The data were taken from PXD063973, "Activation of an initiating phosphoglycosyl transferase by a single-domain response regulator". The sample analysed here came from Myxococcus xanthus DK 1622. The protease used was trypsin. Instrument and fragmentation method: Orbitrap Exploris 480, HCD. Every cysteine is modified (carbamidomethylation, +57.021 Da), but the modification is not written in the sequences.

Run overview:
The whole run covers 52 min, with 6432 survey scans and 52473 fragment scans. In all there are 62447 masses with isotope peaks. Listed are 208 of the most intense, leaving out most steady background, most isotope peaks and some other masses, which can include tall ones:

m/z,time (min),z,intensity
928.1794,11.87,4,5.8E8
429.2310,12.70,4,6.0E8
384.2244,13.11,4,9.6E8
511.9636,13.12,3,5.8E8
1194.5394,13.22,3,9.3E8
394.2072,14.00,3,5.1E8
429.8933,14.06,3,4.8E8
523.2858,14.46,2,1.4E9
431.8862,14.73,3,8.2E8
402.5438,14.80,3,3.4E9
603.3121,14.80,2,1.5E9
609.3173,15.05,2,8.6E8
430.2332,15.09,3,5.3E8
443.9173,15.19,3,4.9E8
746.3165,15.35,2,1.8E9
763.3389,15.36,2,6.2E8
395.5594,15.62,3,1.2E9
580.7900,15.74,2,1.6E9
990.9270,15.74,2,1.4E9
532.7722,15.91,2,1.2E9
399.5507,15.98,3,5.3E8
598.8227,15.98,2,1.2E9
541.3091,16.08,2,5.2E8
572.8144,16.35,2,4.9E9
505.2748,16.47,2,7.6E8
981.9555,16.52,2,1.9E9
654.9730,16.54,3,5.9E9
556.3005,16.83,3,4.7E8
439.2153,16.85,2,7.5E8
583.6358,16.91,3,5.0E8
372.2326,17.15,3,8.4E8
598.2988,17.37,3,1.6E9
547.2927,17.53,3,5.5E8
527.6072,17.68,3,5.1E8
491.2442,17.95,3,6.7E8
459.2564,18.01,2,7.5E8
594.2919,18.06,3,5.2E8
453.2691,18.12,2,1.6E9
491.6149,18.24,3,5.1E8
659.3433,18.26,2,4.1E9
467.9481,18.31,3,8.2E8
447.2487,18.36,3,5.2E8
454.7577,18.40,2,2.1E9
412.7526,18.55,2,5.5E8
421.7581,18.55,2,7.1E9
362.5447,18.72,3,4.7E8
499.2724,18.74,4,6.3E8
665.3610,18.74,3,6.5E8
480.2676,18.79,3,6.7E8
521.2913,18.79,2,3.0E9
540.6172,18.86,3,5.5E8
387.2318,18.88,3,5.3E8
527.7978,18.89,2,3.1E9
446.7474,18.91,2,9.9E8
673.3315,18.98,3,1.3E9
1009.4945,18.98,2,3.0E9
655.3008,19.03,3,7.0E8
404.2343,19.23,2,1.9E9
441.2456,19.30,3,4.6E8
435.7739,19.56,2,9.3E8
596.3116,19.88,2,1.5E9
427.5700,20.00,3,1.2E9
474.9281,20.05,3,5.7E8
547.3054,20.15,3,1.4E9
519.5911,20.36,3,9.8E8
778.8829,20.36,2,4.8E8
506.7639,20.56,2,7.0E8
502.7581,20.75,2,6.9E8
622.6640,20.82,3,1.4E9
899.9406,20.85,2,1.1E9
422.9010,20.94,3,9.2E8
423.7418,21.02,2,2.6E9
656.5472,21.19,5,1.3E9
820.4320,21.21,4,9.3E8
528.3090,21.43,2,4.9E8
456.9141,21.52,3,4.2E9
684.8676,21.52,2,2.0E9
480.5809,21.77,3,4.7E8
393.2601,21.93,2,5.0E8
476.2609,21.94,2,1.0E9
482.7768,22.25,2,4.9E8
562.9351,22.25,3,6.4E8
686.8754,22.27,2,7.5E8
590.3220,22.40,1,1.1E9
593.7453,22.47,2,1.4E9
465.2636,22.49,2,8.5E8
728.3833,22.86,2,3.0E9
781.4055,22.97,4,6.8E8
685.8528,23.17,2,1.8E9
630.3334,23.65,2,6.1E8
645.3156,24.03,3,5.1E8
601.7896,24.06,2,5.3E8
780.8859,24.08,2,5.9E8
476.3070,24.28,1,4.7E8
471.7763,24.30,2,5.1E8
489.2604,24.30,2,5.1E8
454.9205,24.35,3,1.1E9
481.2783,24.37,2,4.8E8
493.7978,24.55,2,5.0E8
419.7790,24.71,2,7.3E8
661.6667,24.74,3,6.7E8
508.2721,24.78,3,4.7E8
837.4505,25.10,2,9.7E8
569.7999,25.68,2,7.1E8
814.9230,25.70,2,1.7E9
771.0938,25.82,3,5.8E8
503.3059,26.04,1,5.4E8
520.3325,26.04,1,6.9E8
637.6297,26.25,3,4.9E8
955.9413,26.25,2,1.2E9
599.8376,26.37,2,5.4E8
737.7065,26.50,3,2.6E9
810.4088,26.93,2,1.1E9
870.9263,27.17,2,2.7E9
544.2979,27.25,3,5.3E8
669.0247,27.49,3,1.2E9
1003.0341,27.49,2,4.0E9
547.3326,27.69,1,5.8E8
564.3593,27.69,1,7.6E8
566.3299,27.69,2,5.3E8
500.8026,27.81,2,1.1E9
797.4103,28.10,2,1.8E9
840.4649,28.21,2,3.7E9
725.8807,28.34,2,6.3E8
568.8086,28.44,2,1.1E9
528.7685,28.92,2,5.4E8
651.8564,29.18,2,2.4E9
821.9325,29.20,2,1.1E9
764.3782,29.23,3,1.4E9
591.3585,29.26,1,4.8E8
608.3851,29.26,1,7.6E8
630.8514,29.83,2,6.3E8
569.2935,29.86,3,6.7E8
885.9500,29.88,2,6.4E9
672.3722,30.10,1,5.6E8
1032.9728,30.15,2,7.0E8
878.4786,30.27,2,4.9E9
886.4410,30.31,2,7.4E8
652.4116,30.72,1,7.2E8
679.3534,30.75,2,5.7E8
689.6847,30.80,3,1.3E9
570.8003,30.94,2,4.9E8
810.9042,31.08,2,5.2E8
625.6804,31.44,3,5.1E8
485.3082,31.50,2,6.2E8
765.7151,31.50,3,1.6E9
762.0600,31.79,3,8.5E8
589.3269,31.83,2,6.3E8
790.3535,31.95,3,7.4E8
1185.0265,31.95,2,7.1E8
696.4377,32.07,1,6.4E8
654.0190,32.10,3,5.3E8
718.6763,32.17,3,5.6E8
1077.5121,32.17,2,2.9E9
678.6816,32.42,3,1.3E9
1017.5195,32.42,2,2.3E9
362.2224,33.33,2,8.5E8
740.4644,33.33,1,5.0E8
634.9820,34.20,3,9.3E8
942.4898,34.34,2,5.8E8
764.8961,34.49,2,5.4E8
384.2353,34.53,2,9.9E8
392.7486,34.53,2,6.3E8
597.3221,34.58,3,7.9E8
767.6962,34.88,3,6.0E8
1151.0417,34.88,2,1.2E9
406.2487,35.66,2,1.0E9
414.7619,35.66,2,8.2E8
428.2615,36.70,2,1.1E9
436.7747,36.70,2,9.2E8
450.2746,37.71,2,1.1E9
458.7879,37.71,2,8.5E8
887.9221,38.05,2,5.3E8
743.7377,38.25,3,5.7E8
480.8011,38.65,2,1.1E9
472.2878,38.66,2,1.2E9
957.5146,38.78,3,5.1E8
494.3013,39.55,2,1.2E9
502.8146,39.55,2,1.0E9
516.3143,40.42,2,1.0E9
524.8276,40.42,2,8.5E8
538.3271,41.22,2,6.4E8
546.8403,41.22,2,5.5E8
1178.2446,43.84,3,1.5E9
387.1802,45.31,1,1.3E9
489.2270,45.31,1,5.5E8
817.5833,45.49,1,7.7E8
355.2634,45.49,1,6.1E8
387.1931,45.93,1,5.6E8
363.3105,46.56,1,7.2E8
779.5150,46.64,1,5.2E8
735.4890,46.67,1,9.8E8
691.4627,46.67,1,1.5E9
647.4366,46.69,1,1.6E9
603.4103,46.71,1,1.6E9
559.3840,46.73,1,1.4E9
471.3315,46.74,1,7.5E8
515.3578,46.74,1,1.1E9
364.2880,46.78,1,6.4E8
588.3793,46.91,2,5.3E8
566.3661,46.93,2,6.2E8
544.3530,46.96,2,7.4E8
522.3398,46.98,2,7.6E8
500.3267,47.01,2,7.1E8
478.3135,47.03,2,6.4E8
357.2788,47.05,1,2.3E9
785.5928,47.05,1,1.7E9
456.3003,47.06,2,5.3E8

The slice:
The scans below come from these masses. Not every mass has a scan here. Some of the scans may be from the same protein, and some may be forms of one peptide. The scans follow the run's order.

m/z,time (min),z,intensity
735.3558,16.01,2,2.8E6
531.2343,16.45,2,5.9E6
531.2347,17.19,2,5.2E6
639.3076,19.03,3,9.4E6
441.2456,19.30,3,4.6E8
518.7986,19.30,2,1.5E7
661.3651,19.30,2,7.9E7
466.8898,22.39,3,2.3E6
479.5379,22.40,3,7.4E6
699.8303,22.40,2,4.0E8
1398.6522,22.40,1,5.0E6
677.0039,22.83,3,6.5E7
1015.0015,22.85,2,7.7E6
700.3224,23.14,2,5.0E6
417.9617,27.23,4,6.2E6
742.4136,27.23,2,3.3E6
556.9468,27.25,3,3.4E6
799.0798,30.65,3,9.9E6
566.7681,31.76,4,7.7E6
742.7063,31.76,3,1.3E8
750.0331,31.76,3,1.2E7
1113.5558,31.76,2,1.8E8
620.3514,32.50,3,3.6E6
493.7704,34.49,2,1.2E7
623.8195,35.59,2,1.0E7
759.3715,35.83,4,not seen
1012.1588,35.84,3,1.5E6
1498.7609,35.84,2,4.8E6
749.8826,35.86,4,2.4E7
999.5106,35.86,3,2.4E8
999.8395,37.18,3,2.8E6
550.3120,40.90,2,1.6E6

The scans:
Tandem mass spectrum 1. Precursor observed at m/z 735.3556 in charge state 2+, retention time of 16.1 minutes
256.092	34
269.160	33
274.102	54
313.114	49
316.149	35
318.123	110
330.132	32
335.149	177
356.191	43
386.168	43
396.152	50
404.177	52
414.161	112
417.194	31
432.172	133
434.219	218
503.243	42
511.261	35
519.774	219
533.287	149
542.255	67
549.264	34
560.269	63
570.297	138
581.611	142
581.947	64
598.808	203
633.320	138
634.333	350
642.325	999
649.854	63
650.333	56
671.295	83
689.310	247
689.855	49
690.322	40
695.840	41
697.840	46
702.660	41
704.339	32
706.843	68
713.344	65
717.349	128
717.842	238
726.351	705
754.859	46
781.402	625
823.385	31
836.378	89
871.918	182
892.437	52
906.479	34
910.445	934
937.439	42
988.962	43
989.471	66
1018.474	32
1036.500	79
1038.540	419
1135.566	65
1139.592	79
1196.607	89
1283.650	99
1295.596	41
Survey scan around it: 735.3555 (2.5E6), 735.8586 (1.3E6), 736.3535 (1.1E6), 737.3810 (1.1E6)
First choice: GESGTKEFTVVCR
Probability: 99%
Explained peaks:
256.092,b3-H2O
274.102,b3
313.114,b4-H2O
318.123,y2-NH3
335.149,y2
404.177,a5
414.161,b5-H2O
417.194,y3-NH3
432.172,b5
434.219,y3
511.261,y8-NH3^2
519.774,y8^2
533.287,y4
542.255,b6-H2O
560.269,b6
570.297,y9^2
598.808,y10^2
633.320,y11-H2O^2
634.333,y5
642.325,y11^2
671.295,b7-H2O
689.310,b7
697.840,y12-H2O^2
706.843,y12^2
726.351,prec-H2O^2
781.402,y6
836.378,b8
892.437,y7-H2O
910.445,y7
1018.474,b10-H2O
1036.500,b10
1038.540,y8
1135.566,b11
1139.592,y9
1196.607,y10
1283.650,y11
1295.596,b12

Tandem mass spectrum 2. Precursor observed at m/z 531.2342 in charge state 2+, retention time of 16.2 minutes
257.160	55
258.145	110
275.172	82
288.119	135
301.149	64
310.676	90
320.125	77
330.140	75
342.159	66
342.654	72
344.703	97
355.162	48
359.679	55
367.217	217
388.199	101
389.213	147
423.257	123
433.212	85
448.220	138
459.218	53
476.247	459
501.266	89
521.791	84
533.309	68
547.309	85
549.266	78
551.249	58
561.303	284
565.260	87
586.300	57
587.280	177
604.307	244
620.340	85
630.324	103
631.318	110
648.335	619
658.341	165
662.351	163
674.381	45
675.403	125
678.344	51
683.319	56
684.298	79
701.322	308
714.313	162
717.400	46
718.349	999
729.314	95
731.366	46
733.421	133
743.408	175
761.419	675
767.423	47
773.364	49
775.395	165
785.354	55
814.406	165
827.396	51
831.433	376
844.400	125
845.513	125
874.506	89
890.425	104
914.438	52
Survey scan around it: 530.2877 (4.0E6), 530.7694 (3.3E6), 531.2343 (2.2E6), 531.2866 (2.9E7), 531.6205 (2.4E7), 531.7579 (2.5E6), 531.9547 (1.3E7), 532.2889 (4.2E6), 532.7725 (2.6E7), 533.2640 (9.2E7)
First choice: M(+15.99)SIYDASMK
Probability: 90%
Explained peaks:
551.249,y5
714.313,y6
827.396,y7
914.438,y8
Probably mixed in: VTKGDFIINQSNQK, 3+, precursor 531.29. Ions: y2 275.172, y3 389.213, y4 476.247, b5 501.266, y5 604.307, b6 648.335, y6 718.349, b7 761.419, y7 831.433, b8 874.506

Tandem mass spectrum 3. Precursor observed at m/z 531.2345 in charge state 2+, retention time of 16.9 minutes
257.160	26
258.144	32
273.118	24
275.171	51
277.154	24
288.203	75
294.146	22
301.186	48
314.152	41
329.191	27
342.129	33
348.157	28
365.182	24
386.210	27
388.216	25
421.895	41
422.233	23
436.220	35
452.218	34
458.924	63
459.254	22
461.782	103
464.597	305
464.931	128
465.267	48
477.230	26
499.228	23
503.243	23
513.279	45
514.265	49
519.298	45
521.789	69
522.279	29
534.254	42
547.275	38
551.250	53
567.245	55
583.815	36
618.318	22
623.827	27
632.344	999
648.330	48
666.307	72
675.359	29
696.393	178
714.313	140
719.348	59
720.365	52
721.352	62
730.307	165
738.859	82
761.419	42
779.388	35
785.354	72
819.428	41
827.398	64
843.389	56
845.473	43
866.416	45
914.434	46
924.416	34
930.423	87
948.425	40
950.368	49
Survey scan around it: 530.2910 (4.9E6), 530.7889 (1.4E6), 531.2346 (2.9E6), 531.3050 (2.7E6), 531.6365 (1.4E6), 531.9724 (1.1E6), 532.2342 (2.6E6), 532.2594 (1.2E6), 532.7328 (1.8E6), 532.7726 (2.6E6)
First choice: MSIYDASM(+15.99)K
Probability: 80%
Other candidates: M(+15.99)SIYDASMK - 5%
Explained peaks (top candidate):
294.146,y2
314.152,b3-H2O
388.216,y4-CH4SO
452.218,y4
503.243,y5-CH4SO
567.245,y5
666.307,y6-CH4SO
730.307,y6
779.388,y7-CH4SO
843.389,y7
930.423,y8

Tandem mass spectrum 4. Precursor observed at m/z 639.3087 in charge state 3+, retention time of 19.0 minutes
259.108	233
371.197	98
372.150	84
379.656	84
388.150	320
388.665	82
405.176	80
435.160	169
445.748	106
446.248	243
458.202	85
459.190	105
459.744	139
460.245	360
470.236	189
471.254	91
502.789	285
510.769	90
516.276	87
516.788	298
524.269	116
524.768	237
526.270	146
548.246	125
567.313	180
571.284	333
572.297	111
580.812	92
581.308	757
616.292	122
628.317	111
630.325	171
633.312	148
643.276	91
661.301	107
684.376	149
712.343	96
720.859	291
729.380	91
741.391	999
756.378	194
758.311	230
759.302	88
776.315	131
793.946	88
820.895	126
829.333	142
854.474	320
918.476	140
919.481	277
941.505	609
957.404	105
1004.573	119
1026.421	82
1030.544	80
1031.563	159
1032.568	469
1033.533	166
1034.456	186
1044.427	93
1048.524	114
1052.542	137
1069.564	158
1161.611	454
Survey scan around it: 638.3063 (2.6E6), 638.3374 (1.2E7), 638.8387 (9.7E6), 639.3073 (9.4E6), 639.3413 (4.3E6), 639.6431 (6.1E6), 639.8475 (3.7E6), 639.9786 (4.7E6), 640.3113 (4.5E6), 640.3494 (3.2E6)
First choice: QFEAGQDAQSLGLTGHEK
Probability: 99%
Explained peaks:
259.108,b2-NH3
371.197,y7^2
372.150,int(AGQD)
388.150,b3-NH3
405.176,b3
458.202,b4-H2O
459.190,b4-NH3
470.236,y4
471.254,y9^2
571.284,y5
628.317,y12^2
633.312,prec-H2O^3
661.301,b6
712.343,y14-NH3^2
720.859,y14^2
741.391,y7
756.378,y15^2
758.311,b7-H2O
759.302,b7-NH3
776.315,b7
820.895,b16^2
854.474,y8
941.505,y9
957.404,b9-H2O
1052.542,y10-NH3
1069.564,y10

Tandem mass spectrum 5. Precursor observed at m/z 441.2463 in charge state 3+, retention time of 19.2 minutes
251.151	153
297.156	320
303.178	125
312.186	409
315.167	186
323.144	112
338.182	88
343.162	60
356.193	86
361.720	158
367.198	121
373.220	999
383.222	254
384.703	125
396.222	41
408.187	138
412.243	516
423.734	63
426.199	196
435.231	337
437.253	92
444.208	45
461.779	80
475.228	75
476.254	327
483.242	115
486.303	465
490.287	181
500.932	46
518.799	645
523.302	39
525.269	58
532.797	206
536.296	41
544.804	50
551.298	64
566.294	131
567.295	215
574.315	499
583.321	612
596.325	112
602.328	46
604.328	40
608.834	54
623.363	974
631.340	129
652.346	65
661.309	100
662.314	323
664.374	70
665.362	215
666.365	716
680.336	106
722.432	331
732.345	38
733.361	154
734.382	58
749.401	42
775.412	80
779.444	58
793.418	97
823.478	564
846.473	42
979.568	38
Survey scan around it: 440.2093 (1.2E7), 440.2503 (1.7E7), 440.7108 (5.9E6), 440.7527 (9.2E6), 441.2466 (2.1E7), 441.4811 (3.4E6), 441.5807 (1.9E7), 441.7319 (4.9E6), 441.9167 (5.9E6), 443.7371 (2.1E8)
First choice: GVEGGVTVHIPTR
Probability: 99%
Explained peaks:
251.151,int(HI)
303.178,y5-H2O^2
312.186,y5^2
315.167,a4
338.182,int(TVH)
343.162,b4
356.193,y3-NH3
361.720,y6^2
373.220,y3
412.243,y7^2
437.253,int(VTVH)
461.779,y8^2
486.303,y4
490.287,y9^2
518.799,y10^2
574.315,b12^2
583.321,y11^2
623.363,y5
722.432,y6
823.478,y7
979.568,y9

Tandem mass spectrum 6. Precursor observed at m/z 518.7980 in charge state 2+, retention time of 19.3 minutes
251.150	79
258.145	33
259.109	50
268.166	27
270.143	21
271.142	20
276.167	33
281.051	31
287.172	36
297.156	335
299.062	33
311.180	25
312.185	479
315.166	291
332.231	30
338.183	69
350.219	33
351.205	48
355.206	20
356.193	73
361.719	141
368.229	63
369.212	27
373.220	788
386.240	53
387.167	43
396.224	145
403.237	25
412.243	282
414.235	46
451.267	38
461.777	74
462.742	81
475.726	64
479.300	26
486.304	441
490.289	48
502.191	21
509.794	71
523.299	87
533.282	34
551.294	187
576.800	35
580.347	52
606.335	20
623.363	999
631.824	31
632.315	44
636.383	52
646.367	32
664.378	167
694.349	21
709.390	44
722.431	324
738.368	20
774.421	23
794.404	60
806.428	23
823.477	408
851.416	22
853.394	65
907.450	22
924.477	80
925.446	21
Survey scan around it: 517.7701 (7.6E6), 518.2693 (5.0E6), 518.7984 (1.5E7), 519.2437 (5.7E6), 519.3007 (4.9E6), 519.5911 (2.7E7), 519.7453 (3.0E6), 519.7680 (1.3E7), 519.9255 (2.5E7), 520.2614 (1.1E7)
Relative to scan 5, the neutral mass is about 285.14 Da lighter. The two peak together, so the shorter may have broken off the longer in the ion source. Recurring here: that scan's y5, y5^2, y6, y6^2, y7, y7^2, y8^2 and y9^2.
First choice: GGVTVHIPTR
Probability: 99%
Explained peaks:
251.150,int(HI)
258.145,int(GVT)
276.167,y2
287.172,a4
297.156,b4-H2O
312.185,y5^2
315.166,b4
338.183,int(TVH)
350.219,int(VHI)
355.206,y3-H2O
356.193,y3-NH3
361.719,y6^2
373.220,y3
386.240,a5
396.224,b5-H2O
403.237,y7-H2O^2
412.243,y7^2
414.235,b5
451.267,int(TVHI)
461.777,y8^2
486.304,y4
490.289,y9^2
509.794,prec-H2O^2
523.299,a6
533.282,b6-H2O
551.294,b6
606.335,y5-NH3
623.363,y5
636.383,a7
646.367,b7-H2O
664.378,b7
722.431,y6
823.477,y7

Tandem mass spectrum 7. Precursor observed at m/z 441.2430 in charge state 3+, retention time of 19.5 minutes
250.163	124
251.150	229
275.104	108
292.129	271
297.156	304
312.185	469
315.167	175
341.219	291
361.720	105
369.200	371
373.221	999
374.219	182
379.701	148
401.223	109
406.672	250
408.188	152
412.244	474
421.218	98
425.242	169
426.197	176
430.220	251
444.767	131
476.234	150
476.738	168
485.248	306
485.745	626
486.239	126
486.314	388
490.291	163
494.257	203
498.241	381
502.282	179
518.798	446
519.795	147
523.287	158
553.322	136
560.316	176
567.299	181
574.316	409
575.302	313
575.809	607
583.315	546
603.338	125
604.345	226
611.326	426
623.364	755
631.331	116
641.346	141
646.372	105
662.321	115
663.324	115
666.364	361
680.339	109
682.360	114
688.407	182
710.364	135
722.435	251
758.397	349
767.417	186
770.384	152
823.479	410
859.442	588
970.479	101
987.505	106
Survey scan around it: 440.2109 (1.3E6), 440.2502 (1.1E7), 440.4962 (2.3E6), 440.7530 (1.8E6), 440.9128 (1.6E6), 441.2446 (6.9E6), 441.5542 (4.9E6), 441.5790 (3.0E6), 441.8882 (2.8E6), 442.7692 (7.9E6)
The same precursor as scan 5 and at about the same time. Recurring here: that scan's y5^2, y6, y6^2, y7, y7^2, y9^2, y10^2 and y11^2.
First choice: GVEGGVTVHIPTR
Probability: 90%
Explained peaks:
312.185,y5^2
315.167,int(GGVT)
361.720,y6^2
373.221,y3
412.244,y7^2
490.291,y9^2
518.798,y10^2
574.316,b12^2
583.315,y11^2
623.364,y5
722.435,y6
823.479,y7

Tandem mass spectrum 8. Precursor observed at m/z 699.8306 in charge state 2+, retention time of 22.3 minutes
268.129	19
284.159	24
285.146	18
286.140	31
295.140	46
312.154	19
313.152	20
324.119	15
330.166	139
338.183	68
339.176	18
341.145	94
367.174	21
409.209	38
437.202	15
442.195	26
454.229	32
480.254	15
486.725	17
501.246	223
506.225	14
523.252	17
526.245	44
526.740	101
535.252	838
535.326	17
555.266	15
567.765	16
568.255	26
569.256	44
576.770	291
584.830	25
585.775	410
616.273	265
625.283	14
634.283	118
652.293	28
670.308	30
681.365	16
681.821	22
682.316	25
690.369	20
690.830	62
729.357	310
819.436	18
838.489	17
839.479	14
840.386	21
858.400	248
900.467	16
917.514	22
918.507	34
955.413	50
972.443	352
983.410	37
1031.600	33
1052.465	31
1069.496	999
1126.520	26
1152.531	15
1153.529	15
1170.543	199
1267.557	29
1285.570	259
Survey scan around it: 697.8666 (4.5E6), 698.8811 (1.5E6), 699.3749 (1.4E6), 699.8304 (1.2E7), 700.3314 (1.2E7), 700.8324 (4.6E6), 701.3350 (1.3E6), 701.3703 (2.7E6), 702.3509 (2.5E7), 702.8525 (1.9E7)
First choice: IDTPNELDYYR
Probability: 99%
Explained peaks:
295.140,int(TPN-H2O)
312.154,b3-H2O
313.152,int(TPN)
330.166,b3
338.183,y2
341.145,int(PNE)
409.209,b4-H2O
442.195,int(TPNE)
454.229,int(PNEL)
486.725,y7^2
501.246,y3
523.252,b5-H2O
526.245,y8-H2O^2
526.740,y8-NH3^2
535.252,y8^2
569.256,int(PNELD)
576.770,y9-H2O^2
585.775,y9^2
616.273,y4
634.283,y10-H2O^2
652.293,b6-H2O
670.308,b6
690.830,prec-H2O^2
729.357,y5
840.386,y6-H2O
858.400,y6
955.413,y7-NH3
972.443,y7
1052.465,y8-NH3
1069.496,y8
1152.531,y9-H2O
1153.529,y9-H2O M+1
1170.543,y9
1267.557,y10-H2O
1285.570,y10

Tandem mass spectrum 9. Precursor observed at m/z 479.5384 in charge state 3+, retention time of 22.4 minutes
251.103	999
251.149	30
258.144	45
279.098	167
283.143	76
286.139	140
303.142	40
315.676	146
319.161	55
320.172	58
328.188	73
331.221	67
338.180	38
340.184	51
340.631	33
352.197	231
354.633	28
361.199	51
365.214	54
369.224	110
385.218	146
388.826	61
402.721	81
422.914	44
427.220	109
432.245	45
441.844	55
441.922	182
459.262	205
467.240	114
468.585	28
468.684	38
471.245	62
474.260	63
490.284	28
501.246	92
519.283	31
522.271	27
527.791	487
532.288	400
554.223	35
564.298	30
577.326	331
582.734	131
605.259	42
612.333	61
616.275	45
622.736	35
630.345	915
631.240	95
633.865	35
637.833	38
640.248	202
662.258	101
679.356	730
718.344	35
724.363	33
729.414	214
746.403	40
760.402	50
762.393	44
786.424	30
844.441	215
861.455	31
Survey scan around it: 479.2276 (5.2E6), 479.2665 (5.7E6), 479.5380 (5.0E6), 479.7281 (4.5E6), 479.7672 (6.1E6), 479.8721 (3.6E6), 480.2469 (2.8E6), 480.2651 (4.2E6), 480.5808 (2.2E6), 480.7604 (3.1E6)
First choice: IDTPNELDYYR plus a calcium ion in place of two protons (+37.947 Da), site not determined
Probability: 40%
Explained peaks:
320.172,y2-H2O
338.180,y2
427.220,b4
441.844,y10^3
501.246,y3
554.223,y8^2
616.275,y4
662.258,y10^2

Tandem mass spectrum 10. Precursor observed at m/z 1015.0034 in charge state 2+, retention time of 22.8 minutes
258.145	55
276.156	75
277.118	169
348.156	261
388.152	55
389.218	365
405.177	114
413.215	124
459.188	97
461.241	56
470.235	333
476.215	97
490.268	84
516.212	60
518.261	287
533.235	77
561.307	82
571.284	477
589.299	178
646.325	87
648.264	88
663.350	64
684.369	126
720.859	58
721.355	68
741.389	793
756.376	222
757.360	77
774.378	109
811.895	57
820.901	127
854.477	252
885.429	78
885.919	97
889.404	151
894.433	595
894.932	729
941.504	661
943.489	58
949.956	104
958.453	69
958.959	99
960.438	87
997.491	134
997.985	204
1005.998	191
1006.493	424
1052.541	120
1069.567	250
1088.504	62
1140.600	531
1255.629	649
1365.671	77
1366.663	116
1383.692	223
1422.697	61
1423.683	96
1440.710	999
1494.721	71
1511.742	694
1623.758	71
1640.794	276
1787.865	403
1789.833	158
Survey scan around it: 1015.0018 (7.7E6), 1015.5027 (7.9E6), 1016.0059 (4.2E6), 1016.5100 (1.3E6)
Compared with scan 4, this peptide measures about 113.09 Da heavier. The peaks in common include that scan's y4, y5, y7, y8, y9, y10, y14^2 and y15^2. Shifted by that mass: scan 4's b3 to 518.261 (b4 here), b6 to 774.378 (b7 here), b7 to 889.404 (b8 here).
First choice: LQFEAGQDAQSLGLTGHEK
Probability: 99%
Explained peaks:
258.145,y2-H2O
276.156,y2
277.118,int(FE)
348.156,int(FEA)
389.218,b3
405.177,int(QFE)
413.215,y3
470.235,y4
476.215,int(QFEA)
490.268,a4
518.261,b4
561.307,a5
571.284,y5
589.299,b5
646.325,b6
684.369,y6
720.859,y14^2
721.355,y14^2 M+1
741.389,y7
756.376,y15^2
757.360,b7-NH3
774.378,b7
811.895,y16-H2O^2
820.901,y16^2
854.477,y8
885.429,y17-H2O^2
885.919,y17-NH3^2
889.404,b8
894.433,y17^2
894.932,y17^2 M+1
941.504,y9
949.956,y18-NH3^2
958.453,y18^2
958.959,y18^2 M+1
960.438,b9
1005.998,prec-H2O^2
1006.493,prec-NH3^2
1052.541,y10-NH3
1069.567,y10
1088.504,b10
1140.600,y11
1255.629,y12
1365.671,y13-H2O
1366.663,y13-NH3
1383.692,y13
1422.697,y14-H2O
1423.683,y14-NH3
1440.710,y14
1494.721,y15-NH3
1511.742,y15
1623.758,y16-NH3
1640.794,y16
1787.865,y17

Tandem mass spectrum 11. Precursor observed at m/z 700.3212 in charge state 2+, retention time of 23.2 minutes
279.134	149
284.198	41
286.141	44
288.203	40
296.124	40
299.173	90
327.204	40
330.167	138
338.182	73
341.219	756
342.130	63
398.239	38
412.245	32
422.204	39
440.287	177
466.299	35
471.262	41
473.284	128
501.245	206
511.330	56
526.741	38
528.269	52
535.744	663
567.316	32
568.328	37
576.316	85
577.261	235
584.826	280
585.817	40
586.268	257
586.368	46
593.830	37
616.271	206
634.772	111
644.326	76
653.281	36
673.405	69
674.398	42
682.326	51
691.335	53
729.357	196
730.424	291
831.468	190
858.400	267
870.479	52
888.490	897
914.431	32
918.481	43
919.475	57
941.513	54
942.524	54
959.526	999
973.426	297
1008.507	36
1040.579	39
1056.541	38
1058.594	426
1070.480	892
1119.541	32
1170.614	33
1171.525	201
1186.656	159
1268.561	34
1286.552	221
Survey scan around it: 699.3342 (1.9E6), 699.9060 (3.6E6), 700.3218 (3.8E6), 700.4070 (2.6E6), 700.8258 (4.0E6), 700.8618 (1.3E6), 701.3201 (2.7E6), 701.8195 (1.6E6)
Against scan 8, the neutral mass is about 0.98 Da heavier. The peaks in common include that scan's b3, y2, y3, y4, y5 and y6. Moved by the same mass, divided by the ion's charge: scan 8's y7 to 973.426, y8 to 1070.480, y8^2 to 535.744, y9 to 1171.525, y9^2 to 586.268.
First choice: IDTPN(+0.98)ELDYYR
Probability: 99%
Explained peaks:
330.167,b3
338.182,y2
342.130,int(PN(+0.98)E)
501.245,y3
526.741,y8-H2O^2
535.744,y8^2
577.261,y9-H2O^2
586.268,y9^2
616.271,y4
634.772,y10-H2O^2
653.281,b6-H2O
729.357,y5
858.400,y6
973.426,y7
1070.480,y8
1171.525,y9
1286.552,y10

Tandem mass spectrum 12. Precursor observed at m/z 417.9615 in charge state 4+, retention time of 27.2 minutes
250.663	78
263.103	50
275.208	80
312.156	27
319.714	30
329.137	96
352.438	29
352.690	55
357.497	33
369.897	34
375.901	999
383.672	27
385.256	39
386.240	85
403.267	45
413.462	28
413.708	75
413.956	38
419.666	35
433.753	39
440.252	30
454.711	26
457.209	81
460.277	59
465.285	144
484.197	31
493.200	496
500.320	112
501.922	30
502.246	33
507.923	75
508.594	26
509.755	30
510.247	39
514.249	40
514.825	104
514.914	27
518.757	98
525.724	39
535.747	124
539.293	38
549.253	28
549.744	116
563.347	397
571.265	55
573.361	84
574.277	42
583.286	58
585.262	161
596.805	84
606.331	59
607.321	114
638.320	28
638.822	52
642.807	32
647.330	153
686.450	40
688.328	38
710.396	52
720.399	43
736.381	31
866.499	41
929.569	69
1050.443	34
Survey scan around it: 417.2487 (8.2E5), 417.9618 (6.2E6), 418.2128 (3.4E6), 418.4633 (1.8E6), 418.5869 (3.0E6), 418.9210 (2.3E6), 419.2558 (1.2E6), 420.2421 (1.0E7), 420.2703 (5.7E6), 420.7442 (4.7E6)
First choice: FDITGVAQDLAPQKK plus a calcium ion in place of two protons (+37.947 Da), site not determined
Probability: 90%
Explained peaks:
250.663,y4^2
263.103,b2
275.208,y2
352.438,y13^4
385.256,y3-H2O
386.240,y3-NH3
403.267,y3
413.462,prec-H2O^4
413.708,prec-NH3^4
413.956,prec-NH3^4 M+1
500.320,y4
507.923,y14^3
509.755,y9-H2O^2
510.247,y9-NH3^2
518.757,y9^2
596.805,y11^2
638.320,y12-H2O^2
647.330,y12^2

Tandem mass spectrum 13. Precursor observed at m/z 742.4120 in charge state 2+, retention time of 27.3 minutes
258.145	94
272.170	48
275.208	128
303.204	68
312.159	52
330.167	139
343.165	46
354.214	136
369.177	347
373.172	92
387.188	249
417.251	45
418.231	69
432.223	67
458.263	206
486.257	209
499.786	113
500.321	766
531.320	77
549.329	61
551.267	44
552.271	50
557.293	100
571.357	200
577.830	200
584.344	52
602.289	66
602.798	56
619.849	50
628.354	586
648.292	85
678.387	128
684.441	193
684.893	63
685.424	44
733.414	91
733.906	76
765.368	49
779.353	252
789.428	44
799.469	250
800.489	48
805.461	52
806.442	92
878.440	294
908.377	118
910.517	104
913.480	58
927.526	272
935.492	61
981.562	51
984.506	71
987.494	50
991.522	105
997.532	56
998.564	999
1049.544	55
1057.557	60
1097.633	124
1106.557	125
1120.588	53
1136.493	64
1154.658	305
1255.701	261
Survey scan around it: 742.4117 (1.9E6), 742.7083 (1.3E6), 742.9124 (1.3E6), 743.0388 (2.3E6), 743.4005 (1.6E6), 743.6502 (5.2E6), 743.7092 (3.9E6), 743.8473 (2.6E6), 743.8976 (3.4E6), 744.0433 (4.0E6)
First choice: DITGVAQDLAPQKK
Probability: 99%
Explained peaks:
258.145,int(TGV)
275.208,y2
312.159,b3-H2O
330.167,b3
354.214,int(PQK)
369.177,b4-H2O
387.188,b4
458.263,a5
486.257,b5
499.786,y9^2
500.321,y4
557.293,b6
571.357,y5
577.830,y11^2
628.354,y12^2
684.441,y6
684.893,y13^2
799.469,y7
927.526,y8
984.506,b10
998.564,y9
1097.633,y10
1154.658,y11
1255.701,y12

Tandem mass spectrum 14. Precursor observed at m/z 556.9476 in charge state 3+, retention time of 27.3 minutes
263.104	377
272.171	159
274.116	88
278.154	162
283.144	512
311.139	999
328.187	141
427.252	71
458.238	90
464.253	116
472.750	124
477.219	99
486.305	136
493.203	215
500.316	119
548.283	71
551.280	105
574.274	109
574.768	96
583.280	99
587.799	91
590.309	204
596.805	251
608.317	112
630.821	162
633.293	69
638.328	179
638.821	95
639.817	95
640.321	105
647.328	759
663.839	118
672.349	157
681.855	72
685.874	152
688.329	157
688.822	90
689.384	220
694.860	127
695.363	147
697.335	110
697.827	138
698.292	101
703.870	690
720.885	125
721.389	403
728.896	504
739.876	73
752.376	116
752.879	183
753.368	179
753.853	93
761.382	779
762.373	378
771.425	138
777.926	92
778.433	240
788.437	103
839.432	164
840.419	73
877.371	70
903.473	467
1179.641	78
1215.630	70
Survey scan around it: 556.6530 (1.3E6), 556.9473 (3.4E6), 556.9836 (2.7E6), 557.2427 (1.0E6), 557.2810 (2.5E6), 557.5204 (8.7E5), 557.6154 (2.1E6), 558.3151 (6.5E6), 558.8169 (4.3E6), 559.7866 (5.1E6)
First choice: FDITGVAQDLAPQKK with a calcium ion in place of two protons (+37.947 Da); the site is not settled
Probability: 40%
Explained peaks:
263.104,b2
500.316,y4
587.799,y11-H2O^2
596.805,y11^2
638.328,y12-H2O^2
638.821,y12-NH3^2
647.328,y12^2
694.860,y13-H2O^2
695.363,y13-NH3^2
703.870,y13^2
752.376,y14-H2O^2
752.879,y14-NH3^2
761.382,y14^2

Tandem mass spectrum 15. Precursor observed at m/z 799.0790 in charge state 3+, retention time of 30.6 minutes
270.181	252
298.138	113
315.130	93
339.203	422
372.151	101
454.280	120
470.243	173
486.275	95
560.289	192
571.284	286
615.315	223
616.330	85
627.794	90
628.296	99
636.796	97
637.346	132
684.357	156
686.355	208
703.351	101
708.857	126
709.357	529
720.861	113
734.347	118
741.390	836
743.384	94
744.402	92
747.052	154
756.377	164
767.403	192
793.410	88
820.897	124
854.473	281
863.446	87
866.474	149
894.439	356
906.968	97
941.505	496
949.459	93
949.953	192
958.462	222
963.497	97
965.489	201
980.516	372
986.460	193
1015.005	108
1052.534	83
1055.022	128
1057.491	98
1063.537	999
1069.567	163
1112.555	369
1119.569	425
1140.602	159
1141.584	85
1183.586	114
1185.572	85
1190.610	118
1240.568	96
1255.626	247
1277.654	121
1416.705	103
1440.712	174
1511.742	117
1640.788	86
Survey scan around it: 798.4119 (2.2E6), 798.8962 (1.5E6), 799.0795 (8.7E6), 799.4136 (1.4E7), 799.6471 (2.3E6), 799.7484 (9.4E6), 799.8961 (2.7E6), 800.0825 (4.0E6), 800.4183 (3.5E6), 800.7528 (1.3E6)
Compared with scan 10, the neutral mass is about 366.22 Da heavier. Shared peaks include that scan's y14, y14^2, y15, y15^2, y16, y16^2, y17^2 and y18^2. Shifted by that mass: that scan's b7 to 1140.602 (b11 here), b8 to 1255.626 (b12 here).
First choice: GVLPLQFEAGQDAQSLGLTGHEK
Probability: 99%
Explained peaks:
270.181,b3
315.130,int(QDA)
339.203,int(PLQ)
372.151,int(AGQD)
486.275,int(PLQF)
571.284,y5
615.315,int(PLQFE)
686.355,int(PLQFEA)
709.357,y20^3
720.861,y14^2
741.390,y7
747.052,y21^3
756.377,y15^2
793.410,prec-NH3^3
820.897,y16^2
854.473,y8
866.474,b8-H2O
894.439,y17^2
941.505,y9
949.459,y18-H2O^2
949.953,y18-NH3^2
958.462,y18^2
1015.005,y19^2
1052.534,y10-NH3
1055.022,y20-NH3^2
1063.537,y20^2
1069.567,y10
1140.602,b11
1255.626,b12
1440.712,y14
1511.742,y15
1640.788,y16

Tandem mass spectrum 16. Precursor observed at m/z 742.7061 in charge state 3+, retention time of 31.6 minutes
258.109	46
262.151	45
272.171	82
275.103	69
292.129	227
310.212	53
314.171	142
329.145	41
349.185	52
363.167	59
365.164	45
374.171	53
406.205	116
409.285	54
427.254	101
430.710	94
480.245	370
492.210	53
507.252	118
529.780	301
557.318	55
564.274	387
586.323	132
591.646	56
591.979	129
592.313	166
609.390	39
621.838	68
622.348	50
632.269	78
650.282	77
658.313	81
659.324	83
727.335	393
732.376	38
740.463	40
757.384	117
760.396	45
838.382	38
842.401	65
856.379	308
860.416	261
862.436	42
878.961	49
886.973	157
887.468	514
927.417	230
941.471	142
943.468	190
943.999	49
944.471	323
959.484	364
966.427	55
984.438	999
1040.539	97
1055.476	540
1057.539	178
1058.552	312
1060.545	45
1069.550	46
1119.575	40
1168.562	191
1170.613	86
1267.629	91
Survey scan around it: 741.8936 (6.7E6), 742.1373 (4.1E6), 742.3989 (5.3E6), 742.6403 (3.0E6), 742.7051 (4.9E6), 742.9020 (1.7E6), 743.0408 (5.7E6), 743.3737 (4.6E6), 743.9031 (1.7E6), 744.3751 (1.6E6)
First choice: YQAEGTPLVVLAGAEYGTGSSR
Probability: 99%
Explained peaks:
258.109,int(AEG)
262.151,y2
275.103,b2-NH3
292.129,b2
310.212,int(PLV)
329.145,int(QAE)
349.185,y3
363.167,b3
406.205,y4
409.285,int(PLVV)
492.210,b4
507.252,y5
564.274,y6
632.269,b6-H2O
650.282,b6
727.335,y7
842.401,b8-H2O
856.379,y8
860.416,b8
927.417,y9
941.471,b9-H2O
959.484,b9
966.427,y10-H2O
984.438,y10
1040.539,b10-H2O
1055.476,y11
1058.552,b10
1168.562,y12
1267.629,y13
Probably mixed in: LAELLWVQEEPR, 2+, precursor 741.90. Ions: y2 272.171, b3 314.171, b4 427.254, y5 658.313, y6 757.384, y7 943.468

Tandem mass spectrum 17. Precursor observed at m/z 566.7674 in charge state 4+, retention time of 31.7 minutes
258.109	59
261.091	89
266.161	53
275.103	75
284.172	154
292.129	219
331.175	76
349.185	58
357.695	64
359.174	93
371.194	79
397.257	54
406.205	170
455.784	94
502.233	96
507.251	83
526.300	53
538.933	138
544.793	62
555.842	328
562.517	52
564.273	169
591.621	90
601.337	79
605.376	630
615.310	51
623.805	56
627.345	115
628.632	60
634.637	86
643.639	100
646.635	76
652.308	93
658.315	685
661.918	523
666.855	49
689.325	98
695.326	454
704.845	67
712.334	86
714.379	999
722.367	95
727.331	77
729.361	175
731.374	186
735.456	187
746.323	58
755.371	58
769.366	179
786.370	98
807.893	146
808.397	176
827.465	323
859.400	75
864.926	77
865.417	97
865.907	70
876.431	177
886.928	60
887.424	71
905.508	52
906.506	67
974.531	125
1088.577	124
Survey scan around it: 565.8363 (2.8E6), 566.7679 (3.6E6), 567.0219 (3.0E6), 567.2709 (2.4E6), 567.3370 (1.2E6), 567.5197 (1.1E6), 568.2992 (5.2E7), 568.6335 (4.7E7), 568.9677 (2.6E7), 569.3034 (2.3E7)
First choice: YQAEGTPLVVLAGAEYGTGSSR with a calcium ion in place of two protons (+37.947 Da) (unlocalised)
Probability: 40%
Explained peaks:
275.103,b2-NH3
292.129,b2
331.175,y3-H2O
349.185,y3
406.205,y4
507.251,y5
564.273,y6
727.331,y7
807.893,y16^2
808.397,y16^2 M+1
886.928,y18^2
887.424,y18^2 M+1

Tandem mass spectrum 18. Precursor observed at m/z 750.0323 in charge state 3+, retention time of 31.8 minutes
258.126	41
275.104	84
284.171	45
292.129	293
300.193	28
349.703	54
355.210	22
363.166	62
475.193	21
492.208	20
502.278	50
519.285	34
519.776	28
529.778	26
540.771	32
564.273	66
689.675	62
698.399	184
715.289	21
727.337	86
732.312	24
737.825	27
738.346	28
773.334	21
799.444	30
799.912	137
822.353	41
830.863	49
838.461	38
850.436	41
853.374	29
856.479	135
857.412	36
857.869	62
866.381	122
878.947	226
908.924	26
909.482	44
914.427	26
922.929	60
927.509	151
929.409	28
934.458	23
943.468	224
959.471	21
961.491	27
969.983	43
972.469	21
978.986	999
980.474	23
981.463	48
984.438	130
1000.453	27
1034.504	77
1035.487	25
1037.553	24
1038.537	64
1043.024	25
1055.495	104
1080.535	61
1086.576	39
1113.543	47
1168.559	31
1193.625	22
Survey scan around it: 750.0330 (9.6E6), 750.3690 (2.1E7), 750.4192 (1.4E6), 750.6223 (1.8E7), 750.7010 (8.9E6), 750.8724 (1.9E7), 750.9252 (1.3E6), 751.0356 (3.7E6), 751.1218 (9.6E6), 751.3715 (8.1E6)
First choice: unknown

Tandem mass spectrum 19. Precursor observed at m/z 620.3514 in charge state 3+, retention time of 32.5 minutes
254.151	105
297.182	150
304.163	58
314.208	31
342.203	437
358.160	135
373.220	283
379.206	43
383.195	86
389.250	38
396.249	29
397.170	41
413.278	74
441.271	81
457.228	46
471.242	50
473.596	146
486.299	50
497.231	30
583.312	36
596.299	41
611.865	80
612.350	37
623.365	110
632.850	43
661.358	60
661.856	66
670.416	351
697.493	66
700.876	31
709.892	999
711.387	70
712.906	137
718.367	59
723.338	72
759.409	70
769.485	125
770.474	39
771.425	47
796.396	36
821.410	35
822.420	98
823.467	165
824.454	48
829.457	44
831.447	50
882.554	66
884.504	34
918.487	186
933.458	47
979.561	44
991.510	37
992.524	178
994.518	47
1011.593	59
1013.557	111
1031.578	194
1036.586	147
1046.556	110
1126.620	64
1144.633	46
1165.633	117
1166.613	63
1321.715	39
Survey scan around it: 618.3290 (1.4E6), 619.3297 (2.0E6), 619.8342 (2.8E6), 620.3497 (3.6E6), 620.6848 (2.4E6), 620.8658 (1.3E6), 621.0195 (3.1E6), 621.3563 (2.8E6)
Against scan 5, this peptide measures about 537.32 Da heavier. Recurring here: scan 5's y3, y4, y5, y9 and y11^2.
First choice: N(+0.98)LLVPGVEGGVTVHIPTR
Probability: 95%
Explained peaks:
254.151,int(VPG)
314.208,a3
342.203,b3
373.220,y3
383.195,int(PGVE)
413.278,a4
441.271,b4
486.299,y4
583.312,y11^2
623.365,y5
632.850,y12^2
661.358,y13^2
661.856,y13^2 M+1
700.876,y14-H2O^2
709.892,y14^2
823.467,b8
979.561,y9
1036.586,b11
1165.633,y11
1321.715,y13

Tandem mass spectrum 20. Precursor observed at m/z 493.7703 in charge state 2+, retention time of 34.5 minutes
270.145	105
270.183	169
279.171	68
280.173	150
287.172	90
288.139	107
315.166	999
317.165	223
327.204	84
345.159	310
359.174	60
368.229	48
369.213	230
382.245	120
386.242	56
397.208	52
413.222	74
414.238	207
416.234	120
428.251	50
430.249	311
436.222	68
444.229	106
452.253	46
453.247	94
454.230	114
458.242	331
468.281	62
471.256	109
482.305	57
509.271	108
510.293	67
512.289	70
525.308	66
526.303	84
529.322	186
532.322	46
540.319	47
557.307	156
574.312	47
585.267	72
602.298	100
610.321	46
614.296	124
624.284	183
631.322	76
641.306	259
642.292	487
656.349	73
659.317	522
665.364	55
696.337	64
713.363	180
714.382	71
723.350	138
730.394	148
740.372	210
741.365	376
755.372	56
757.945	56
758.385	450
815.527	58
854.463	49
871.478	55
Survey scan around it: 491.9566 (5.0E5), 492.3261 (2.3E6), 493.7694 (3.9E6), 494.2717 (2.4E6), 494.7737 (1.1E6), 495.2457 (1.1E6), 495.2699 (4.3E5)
First choice: SNLVGMGVLP
Probability: 99%
Explained peaks:
270.183,int(LVG)
287.172,a3
288.139,int(VGM)
315.166,b3
327.204,int(NLV)
345.159,int(VGMG)
386.242,a4
397.208,b4-NH3
414.238,b4
453.247,b5-H2O
454.230,b5-NH3
471.256,b5
585.267,b6-NH3
602.298,b6
631.322,a7
641.306,b7-H2O
642.292,b7-NH3
659.317,b7
730.394,a8
740.372,b8-H2O
741.365,b8-NH3
758.385,b8
871.478,b9

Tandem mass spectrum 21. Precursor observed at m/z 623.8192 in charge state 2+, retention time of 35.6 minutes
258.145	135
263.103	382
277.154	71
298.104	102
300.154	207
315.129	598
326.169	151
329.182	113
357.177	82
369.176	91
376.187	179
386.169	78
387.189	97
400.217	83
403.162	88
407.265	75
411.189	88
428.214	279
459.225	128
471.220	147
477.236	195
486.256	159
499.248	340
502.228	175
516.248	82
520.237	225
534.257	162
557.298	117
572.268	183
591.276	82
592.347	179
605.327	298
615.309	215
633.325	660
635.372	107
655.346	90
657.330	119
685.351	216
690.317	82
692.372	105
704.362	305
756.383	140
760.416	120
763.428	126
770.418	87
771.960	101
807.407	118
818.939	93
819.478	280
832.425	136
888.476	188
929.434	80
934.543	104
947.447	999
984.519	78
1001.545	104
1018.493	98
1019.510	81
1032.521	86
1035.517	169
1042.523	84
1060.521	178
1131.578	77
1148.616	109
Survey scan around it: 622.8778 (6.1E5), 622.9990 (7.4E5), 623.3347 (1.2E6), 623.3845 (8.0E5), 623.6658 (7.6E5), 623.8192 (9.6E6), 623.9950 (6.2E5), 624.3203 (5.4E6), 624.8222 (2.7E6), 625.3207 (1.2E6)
First choice: FDITGVAQDLAP
Probability: 99%
Explained peaks:
258.145,int(TGV)
263.103,b2
300.154,int(DLA)
315.129,int(AQD)
329.182,int(TGVA)
357.177,int(QDL)
376.187,b3
387.189,int(DITG)
428.214,int(AQDL)
459.225,b4-H2O
477.236,b4
516.248,b5-H2O
534.257,b5
605.327,a6
615.309,prec-NH3^2
633.325,b6
704.362,b7
832.425,b8
929.434,b9-H2O
947.447,b9
1042.523,b10-H2O
1060.521,b10
1131.578,b11

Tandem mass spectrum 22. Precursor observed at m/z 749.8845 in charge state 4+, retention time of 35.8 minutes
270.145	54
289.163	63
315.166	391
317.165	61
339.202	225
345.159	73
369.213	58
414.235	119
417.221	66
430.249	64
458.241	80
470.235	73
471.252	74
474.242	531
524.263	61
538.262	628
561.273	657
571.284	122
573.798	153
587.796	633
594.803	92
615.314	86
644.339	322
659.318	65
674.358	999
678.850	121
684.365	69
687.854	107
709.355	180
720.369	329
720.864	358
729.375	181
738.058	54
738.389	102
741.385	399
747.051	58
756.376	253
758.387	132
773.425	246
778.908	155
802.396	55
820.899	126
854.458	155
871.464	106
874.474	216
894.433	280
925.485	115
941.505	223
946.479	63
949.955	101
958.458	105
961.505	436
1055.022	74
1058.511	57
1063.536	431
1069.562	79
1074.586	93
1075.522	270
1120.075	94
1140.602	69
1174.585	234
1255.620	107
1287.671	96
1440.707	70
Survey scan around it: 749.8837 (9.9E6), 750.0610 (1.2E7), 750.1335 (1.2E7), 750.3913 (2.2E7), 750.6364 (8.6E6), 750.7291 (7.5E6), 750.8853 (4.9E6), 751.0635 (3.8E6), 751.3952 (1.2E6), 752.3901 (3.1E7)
Against scan 15, this peptide measures about 601.29 Da heavier. Shared peaks include that scan's y14^2, y15^2, y16^2, y17^2, y18^2, y20^2, y20^3 and y21^3. Shifted by that mass: that scan's b3 to 871.464 (b9 here).
First choice: SNLVGMGVLPLQFEAGQDAQSLGLTGHEK
Probability: 99%
Explained peaks:
315.166,b3
339.202,int(PLQ)
345.159,int(VGMG)
414.235,b4
470.235,y4
471.252,b5
571.284,y5
615.314,int(PLQFE)
659.318,b7
684.365,y6
709.355,y20^3
720.864,y14^2
741.385,y7
747.051,y21^3
756.376,y15^2
758.387,b8
820.899,y16^2
871.464,b9
894.433,y17^2
941.505,y9
949.955,y18-NH3^2
958.458,y18^2
1055.022,y20-NH3^2
1063.536,y20^2
1069.562,y10
1120.075,y21^2
1140.602,y11
1255.620,y12
1440.707,y14
Probably mixed in: VGDPQQHALEVLSTVLSGQGGR, 3+, precursor 750.06. Ions: y3 289.163, y4 417.221, y5 474.242, y6 561.273, y7 674.358, y8 773.425, y9 874.474, b9 946.479, y10 961.505, y11 1074.586, b10 1075.522, b11 1174.585, b12 1287.671

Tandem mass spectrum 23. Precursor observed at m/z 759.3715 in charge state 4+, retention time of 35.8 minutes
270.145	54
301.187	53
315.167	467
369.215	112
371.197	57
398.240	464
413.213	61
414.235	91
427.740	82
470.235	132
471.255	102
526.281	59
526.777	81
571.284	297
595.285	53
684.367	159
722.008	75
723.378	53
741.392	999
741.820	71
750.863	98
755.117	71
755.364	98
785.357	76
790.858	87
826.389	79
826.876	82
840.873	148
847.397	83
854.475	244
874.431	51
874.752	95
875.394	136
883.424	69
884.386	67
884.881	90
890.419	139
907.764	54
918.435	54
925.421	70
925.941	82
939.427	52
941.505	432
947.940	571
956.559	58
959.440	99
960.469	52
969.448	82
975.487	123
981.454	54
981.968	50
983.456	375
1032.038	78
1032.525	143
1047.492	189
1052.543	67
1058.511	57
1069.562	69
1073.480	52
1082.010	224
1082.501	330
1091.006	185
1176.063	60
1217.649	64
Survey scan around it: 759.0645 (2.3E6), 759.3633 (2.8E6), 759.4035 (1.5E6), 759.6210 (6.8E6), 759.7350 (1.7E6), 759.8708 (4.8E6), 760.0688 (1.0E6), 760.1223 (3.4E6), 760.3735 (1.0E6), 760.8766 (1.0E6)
First choice: SNLVGMGVLPLQFEAGQDAQSLGLTGHEK with a calcium ion in place of two protons (+37.947 Da); the site is not settled
Probability: 40%
Explained peaks:
315.167,b3
371.197,y7^2
413.213,y3
414.235,b4
427.740,y8^2
470.235,y4
471.255,b5
526.281,y10-H2O^2
526.777,y10-NH3^2
571.284,y5
684.367,y6
722.008,y20^3
723.378,y7-H2O
741.392,y7
755.117,prec-NH3^4
755.364,prec-NH3^4 M+1
854.475,y8
941.505,y9
1052.543,y10-NH3
1069.562,y10
1082.501,y20^2

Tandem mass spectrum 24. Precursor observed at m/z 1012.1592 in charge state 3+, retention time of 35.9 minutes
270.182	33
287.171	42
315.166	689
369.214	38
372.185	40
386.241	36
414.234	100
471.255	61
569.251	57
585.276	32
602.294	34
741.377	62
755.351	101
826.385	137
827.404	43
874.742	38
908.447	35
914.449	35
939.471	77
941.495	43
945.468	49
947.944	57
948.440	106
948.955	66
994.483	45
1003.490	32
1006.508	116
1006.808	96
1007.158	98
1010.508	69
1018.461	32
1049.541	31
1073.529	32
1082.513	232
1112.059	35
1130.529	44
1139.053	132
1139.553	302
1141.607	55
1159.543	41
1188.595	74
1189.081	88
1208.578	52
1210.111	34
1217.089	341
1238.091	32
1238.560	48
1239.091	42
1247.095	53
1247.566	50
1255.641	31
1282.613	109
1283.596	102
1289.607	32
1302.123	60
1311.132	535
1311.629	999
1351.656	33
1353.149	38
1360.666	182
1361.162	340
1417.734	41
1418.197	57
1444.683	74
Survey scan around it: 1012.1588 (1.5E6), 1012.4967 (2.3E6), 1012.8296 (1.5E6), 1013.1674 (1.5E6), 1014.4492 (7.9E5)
First choice: SNLVGMGVLPLQFEAGQDAQSLGLTGHEK + a calcium ion in place of two protons (+37.947 Da) (site open)
Probability: 40%
Explained peaks:
270.182,int(LVG)
287.171,a3
315.166,b3
386.241,a4
414.234,b4
471.255,b5
585.276,b6-NH3
602.294,b6
741.377,y7
941.495,y9
1082.513,y20^2
1130.529,y21-NH3^2
1139.053,y21^2
1139.553,y21^2 M+1
1188.595,y22^2
1208.578,y23-NH3^2
1217.089,y23^2
1255.641,y12
1282.613,y24^2
1302.123,y25-H2O^2
1311.132,y25^2
1311.629,y25^2 M+1
1351.656,y26-H2O^2
1360.666,y26^2
1361.162,y26^2 M+1
1444.683,b28^2

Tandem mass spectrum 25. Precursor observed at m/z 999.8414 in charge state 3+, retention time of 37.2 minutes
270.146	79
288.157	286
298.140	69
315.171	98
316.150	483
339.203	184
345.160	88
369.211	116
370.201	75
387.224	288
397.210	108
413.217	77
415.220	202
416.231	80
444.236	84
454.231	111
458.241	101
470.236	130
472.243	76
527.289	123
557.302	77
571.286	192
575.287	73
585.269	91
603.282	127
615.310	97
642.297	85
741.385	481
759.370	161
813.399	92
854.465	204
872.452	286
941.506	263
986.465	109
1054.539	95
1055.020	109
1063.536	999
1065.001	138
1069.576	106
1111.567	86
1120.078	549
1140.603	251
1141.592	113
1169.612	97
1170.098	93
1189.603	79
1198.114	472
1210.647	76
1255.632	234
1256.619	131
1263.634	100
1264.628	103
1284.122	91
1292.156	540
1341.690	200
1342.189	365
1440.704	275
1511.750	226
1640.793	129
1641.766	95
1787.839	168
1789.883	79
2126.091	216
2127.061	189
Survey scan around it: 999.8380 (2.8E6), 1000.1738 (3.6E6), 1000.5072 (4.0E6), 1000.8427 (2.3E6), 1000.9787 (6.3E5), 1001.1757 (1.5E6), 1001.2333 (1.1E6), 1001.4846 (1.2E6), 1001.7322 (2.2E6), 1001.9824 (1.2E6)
Against scan 22, the neutral mass is about 0.99 Da heavier. The peaks in common include that scan's y7, y9, y10, y11, y12, y14, y20^2 and y21^2. Moved by the same mass: scan 22's b4 to 415.220, b5 to 472.243, b8 to 759.370, b9 to 872.452.
First choice: SN(+0.98)LVGMGVLPLQFEAGQDAQSLGLTGHEK
Probability: 98%
Explained peaks:
288.157,a3
298.140,b3-H2O
316.150,b3
339.203,int(PLQ)
345.160,int(VGMG)
387.224,a4
397.210,b4-H2O
413.217,y3
415.220,b4
454.231,b5-H2O
470.236,y4
472.243,b5
571.286,y5
575.287,a6
585.269,b6-H2O
603.282,b6
642.297,b7-H2O
741.385,y7
759.370,b8
854.465,y8
872.452,b9
941.506,y9
1054.539,y20-H2O^2
1055.020,y20-NH3^2
1063.536,y20^2
1069.576,y10
1111.567,y21-NH3^2
1120.078,y21^2
1140.603,y11
1169.612,y22^2
1189.603,y23-NH3^2
1198.114,y23^2
1210.647,b12
1255.632,y12
1263.634,y24^2
1292.156,y25^2
1341.690,y26^2
1342.189,y26^2 M+1
1440.704,y14
1511.750,y15
1640.793,y16
1787.839,y17
2126.091,y20

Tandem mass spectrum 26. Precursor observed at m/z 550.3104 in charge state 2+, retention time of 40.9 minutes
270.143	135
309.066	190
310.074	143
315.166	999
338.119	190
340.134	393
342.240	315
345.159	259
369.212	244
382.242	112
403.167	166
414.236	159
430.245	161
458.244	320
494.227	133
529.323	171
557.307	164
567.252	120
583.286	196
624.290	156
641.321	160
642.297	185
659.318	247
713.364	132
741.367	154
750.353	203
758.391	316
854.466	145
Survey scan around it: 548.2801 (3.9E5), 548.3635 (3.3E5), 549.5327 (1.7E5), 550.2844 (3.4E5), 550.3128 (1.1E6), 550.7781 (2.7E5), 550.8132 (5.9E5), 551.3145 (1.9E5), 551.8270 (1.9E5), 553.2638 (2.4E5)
First choice: SNLVGMGVLPL
Probability: 50%
Explained peaks:
315.166,b3
342.240,y3
345.159,int(VGMG)
414.236,b4
642.297,b7-NH3
659.318,b7
741.367,b8-NH3
758.391,b8

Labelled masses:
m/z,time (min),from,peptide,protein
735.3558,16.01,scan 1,GESGTKEFTVVCR,acnA
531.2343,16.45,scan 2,M(+15.99)SIYDASMK,acnA
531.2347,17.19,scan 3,MSIYDASM(+15.99)K (site uncertain),acnA
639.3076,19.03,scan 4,QFEAGQDAQSLGLTGHEK,acnA
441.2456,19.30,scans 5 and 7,GVEGGVTVHIPTR,acnA
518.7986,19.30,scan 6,GGVTVHIPTR,acnA
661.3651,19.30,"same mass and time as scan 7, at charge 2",GVEGGVTVHIPTR,acnA
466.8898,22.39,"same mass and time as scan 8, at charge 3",IDTPNELDYYR,acnA
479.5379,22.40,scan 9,"IDTPNELDYYR plus a calcium ion in place of two protons (+37.947 Da), site not determined (only a guess)","acnA, if the peptide is right"
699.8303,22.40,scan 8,IDTPNELDYYR,acnA
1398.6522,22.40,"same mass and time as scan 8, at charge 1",IDTPNELDYYR,acnA
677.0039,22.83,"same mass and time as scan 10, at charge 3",LQFEAGQDAQSLGLTGHEK,acnA
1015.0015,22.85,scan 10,LQFEAGQDAQSLGLTGHEK,acnA
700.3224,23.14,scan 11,IDTPN(+0.98)ELDYYR,acnA
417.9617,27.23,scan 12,"FDITGVAQDLAPQKK and a calcium ion in place of two protons (+37.947 Da), position not fixed by the fragments",acnA
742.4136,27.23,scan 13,DITGVAQDLAPQKK,acnA
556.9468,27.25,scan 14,FDITGVAQDLAPQKK + a calcium ion in place of two protons (+37.947 Da) (site open) (only a guess),"acnA, if the peptide is right"
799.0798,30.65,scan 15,GVLPLQFEAGQDAQSLGLTGHEK,acnA
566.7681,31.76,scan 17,YQAEGTPLVVLAGAEYGTGSSR with a calcium ion in place of two protons (+37.947 Da); the site is not settled (only a guess),"acnA, if the peptide is right"
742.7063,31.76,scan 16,YQAEGTPLVVLAGAEYGTGSSR,acnA
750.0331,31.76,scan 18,unknown,-
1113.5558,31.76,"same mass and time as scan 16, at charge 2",YQAEGTPLVVLAGAEYGTGSSR,acnA
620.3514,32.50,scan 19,N(+0.98)LLVPGVEGGVTVHIPTR,acnA
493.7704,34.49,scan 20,SNLVGMGVLP,acnA
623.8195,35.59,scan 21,FDITGVAQDLAP,acnA
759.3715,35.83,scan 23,"SNLVGMGVLPLQFEAGQDAQSLGLTGHEK and a calcium ion in place of two protons (+37.947 Da), position not fixed by the fragments (only a guess)","acnA, if the peptide is right"
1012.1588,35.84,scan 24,SNLVGMGVLPLQFEAGQDAQSLGLTGHEK + a calcium ion in place of two protons (+37.947 Da) (site open) (only a guess),"acnA, if the peptide is right"
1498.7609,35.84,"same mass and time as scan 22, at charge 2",SNLVGMGVLPLQFEAGQDAQSLGLTGHEK,acnA
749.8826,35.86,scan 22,SNLVGMGVLPLQFEAGQDAQSLGLTGHEK,acnA
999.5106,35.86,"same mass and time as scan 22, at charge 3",SNLVGMGVLPLQFEAGQDAQSLGLTGHEK,acnA
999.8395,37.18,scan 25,SN(+0.98)LVGMGVLPLQFEAGQDAQSLGLTGHEK,acnA
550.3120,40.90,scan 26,SNLVGMGVLPL (only a guess),"acnA, if the peptide is right"

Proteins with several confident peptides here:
- Scans 1, 2, 3, 4, 5, 6, 7, 8, 10, 11, 12, 13, 15, 16, 19, 20, 21, 22 and 25: 15 peptides of Aconitate hydratase (acnA, Q1DCK3). These scans cover residues 745-762, 765-795, 821-864 and 871-894 of its 909 residues. Scans 9, 14, 17, 23, 24 and 26 may belong here too.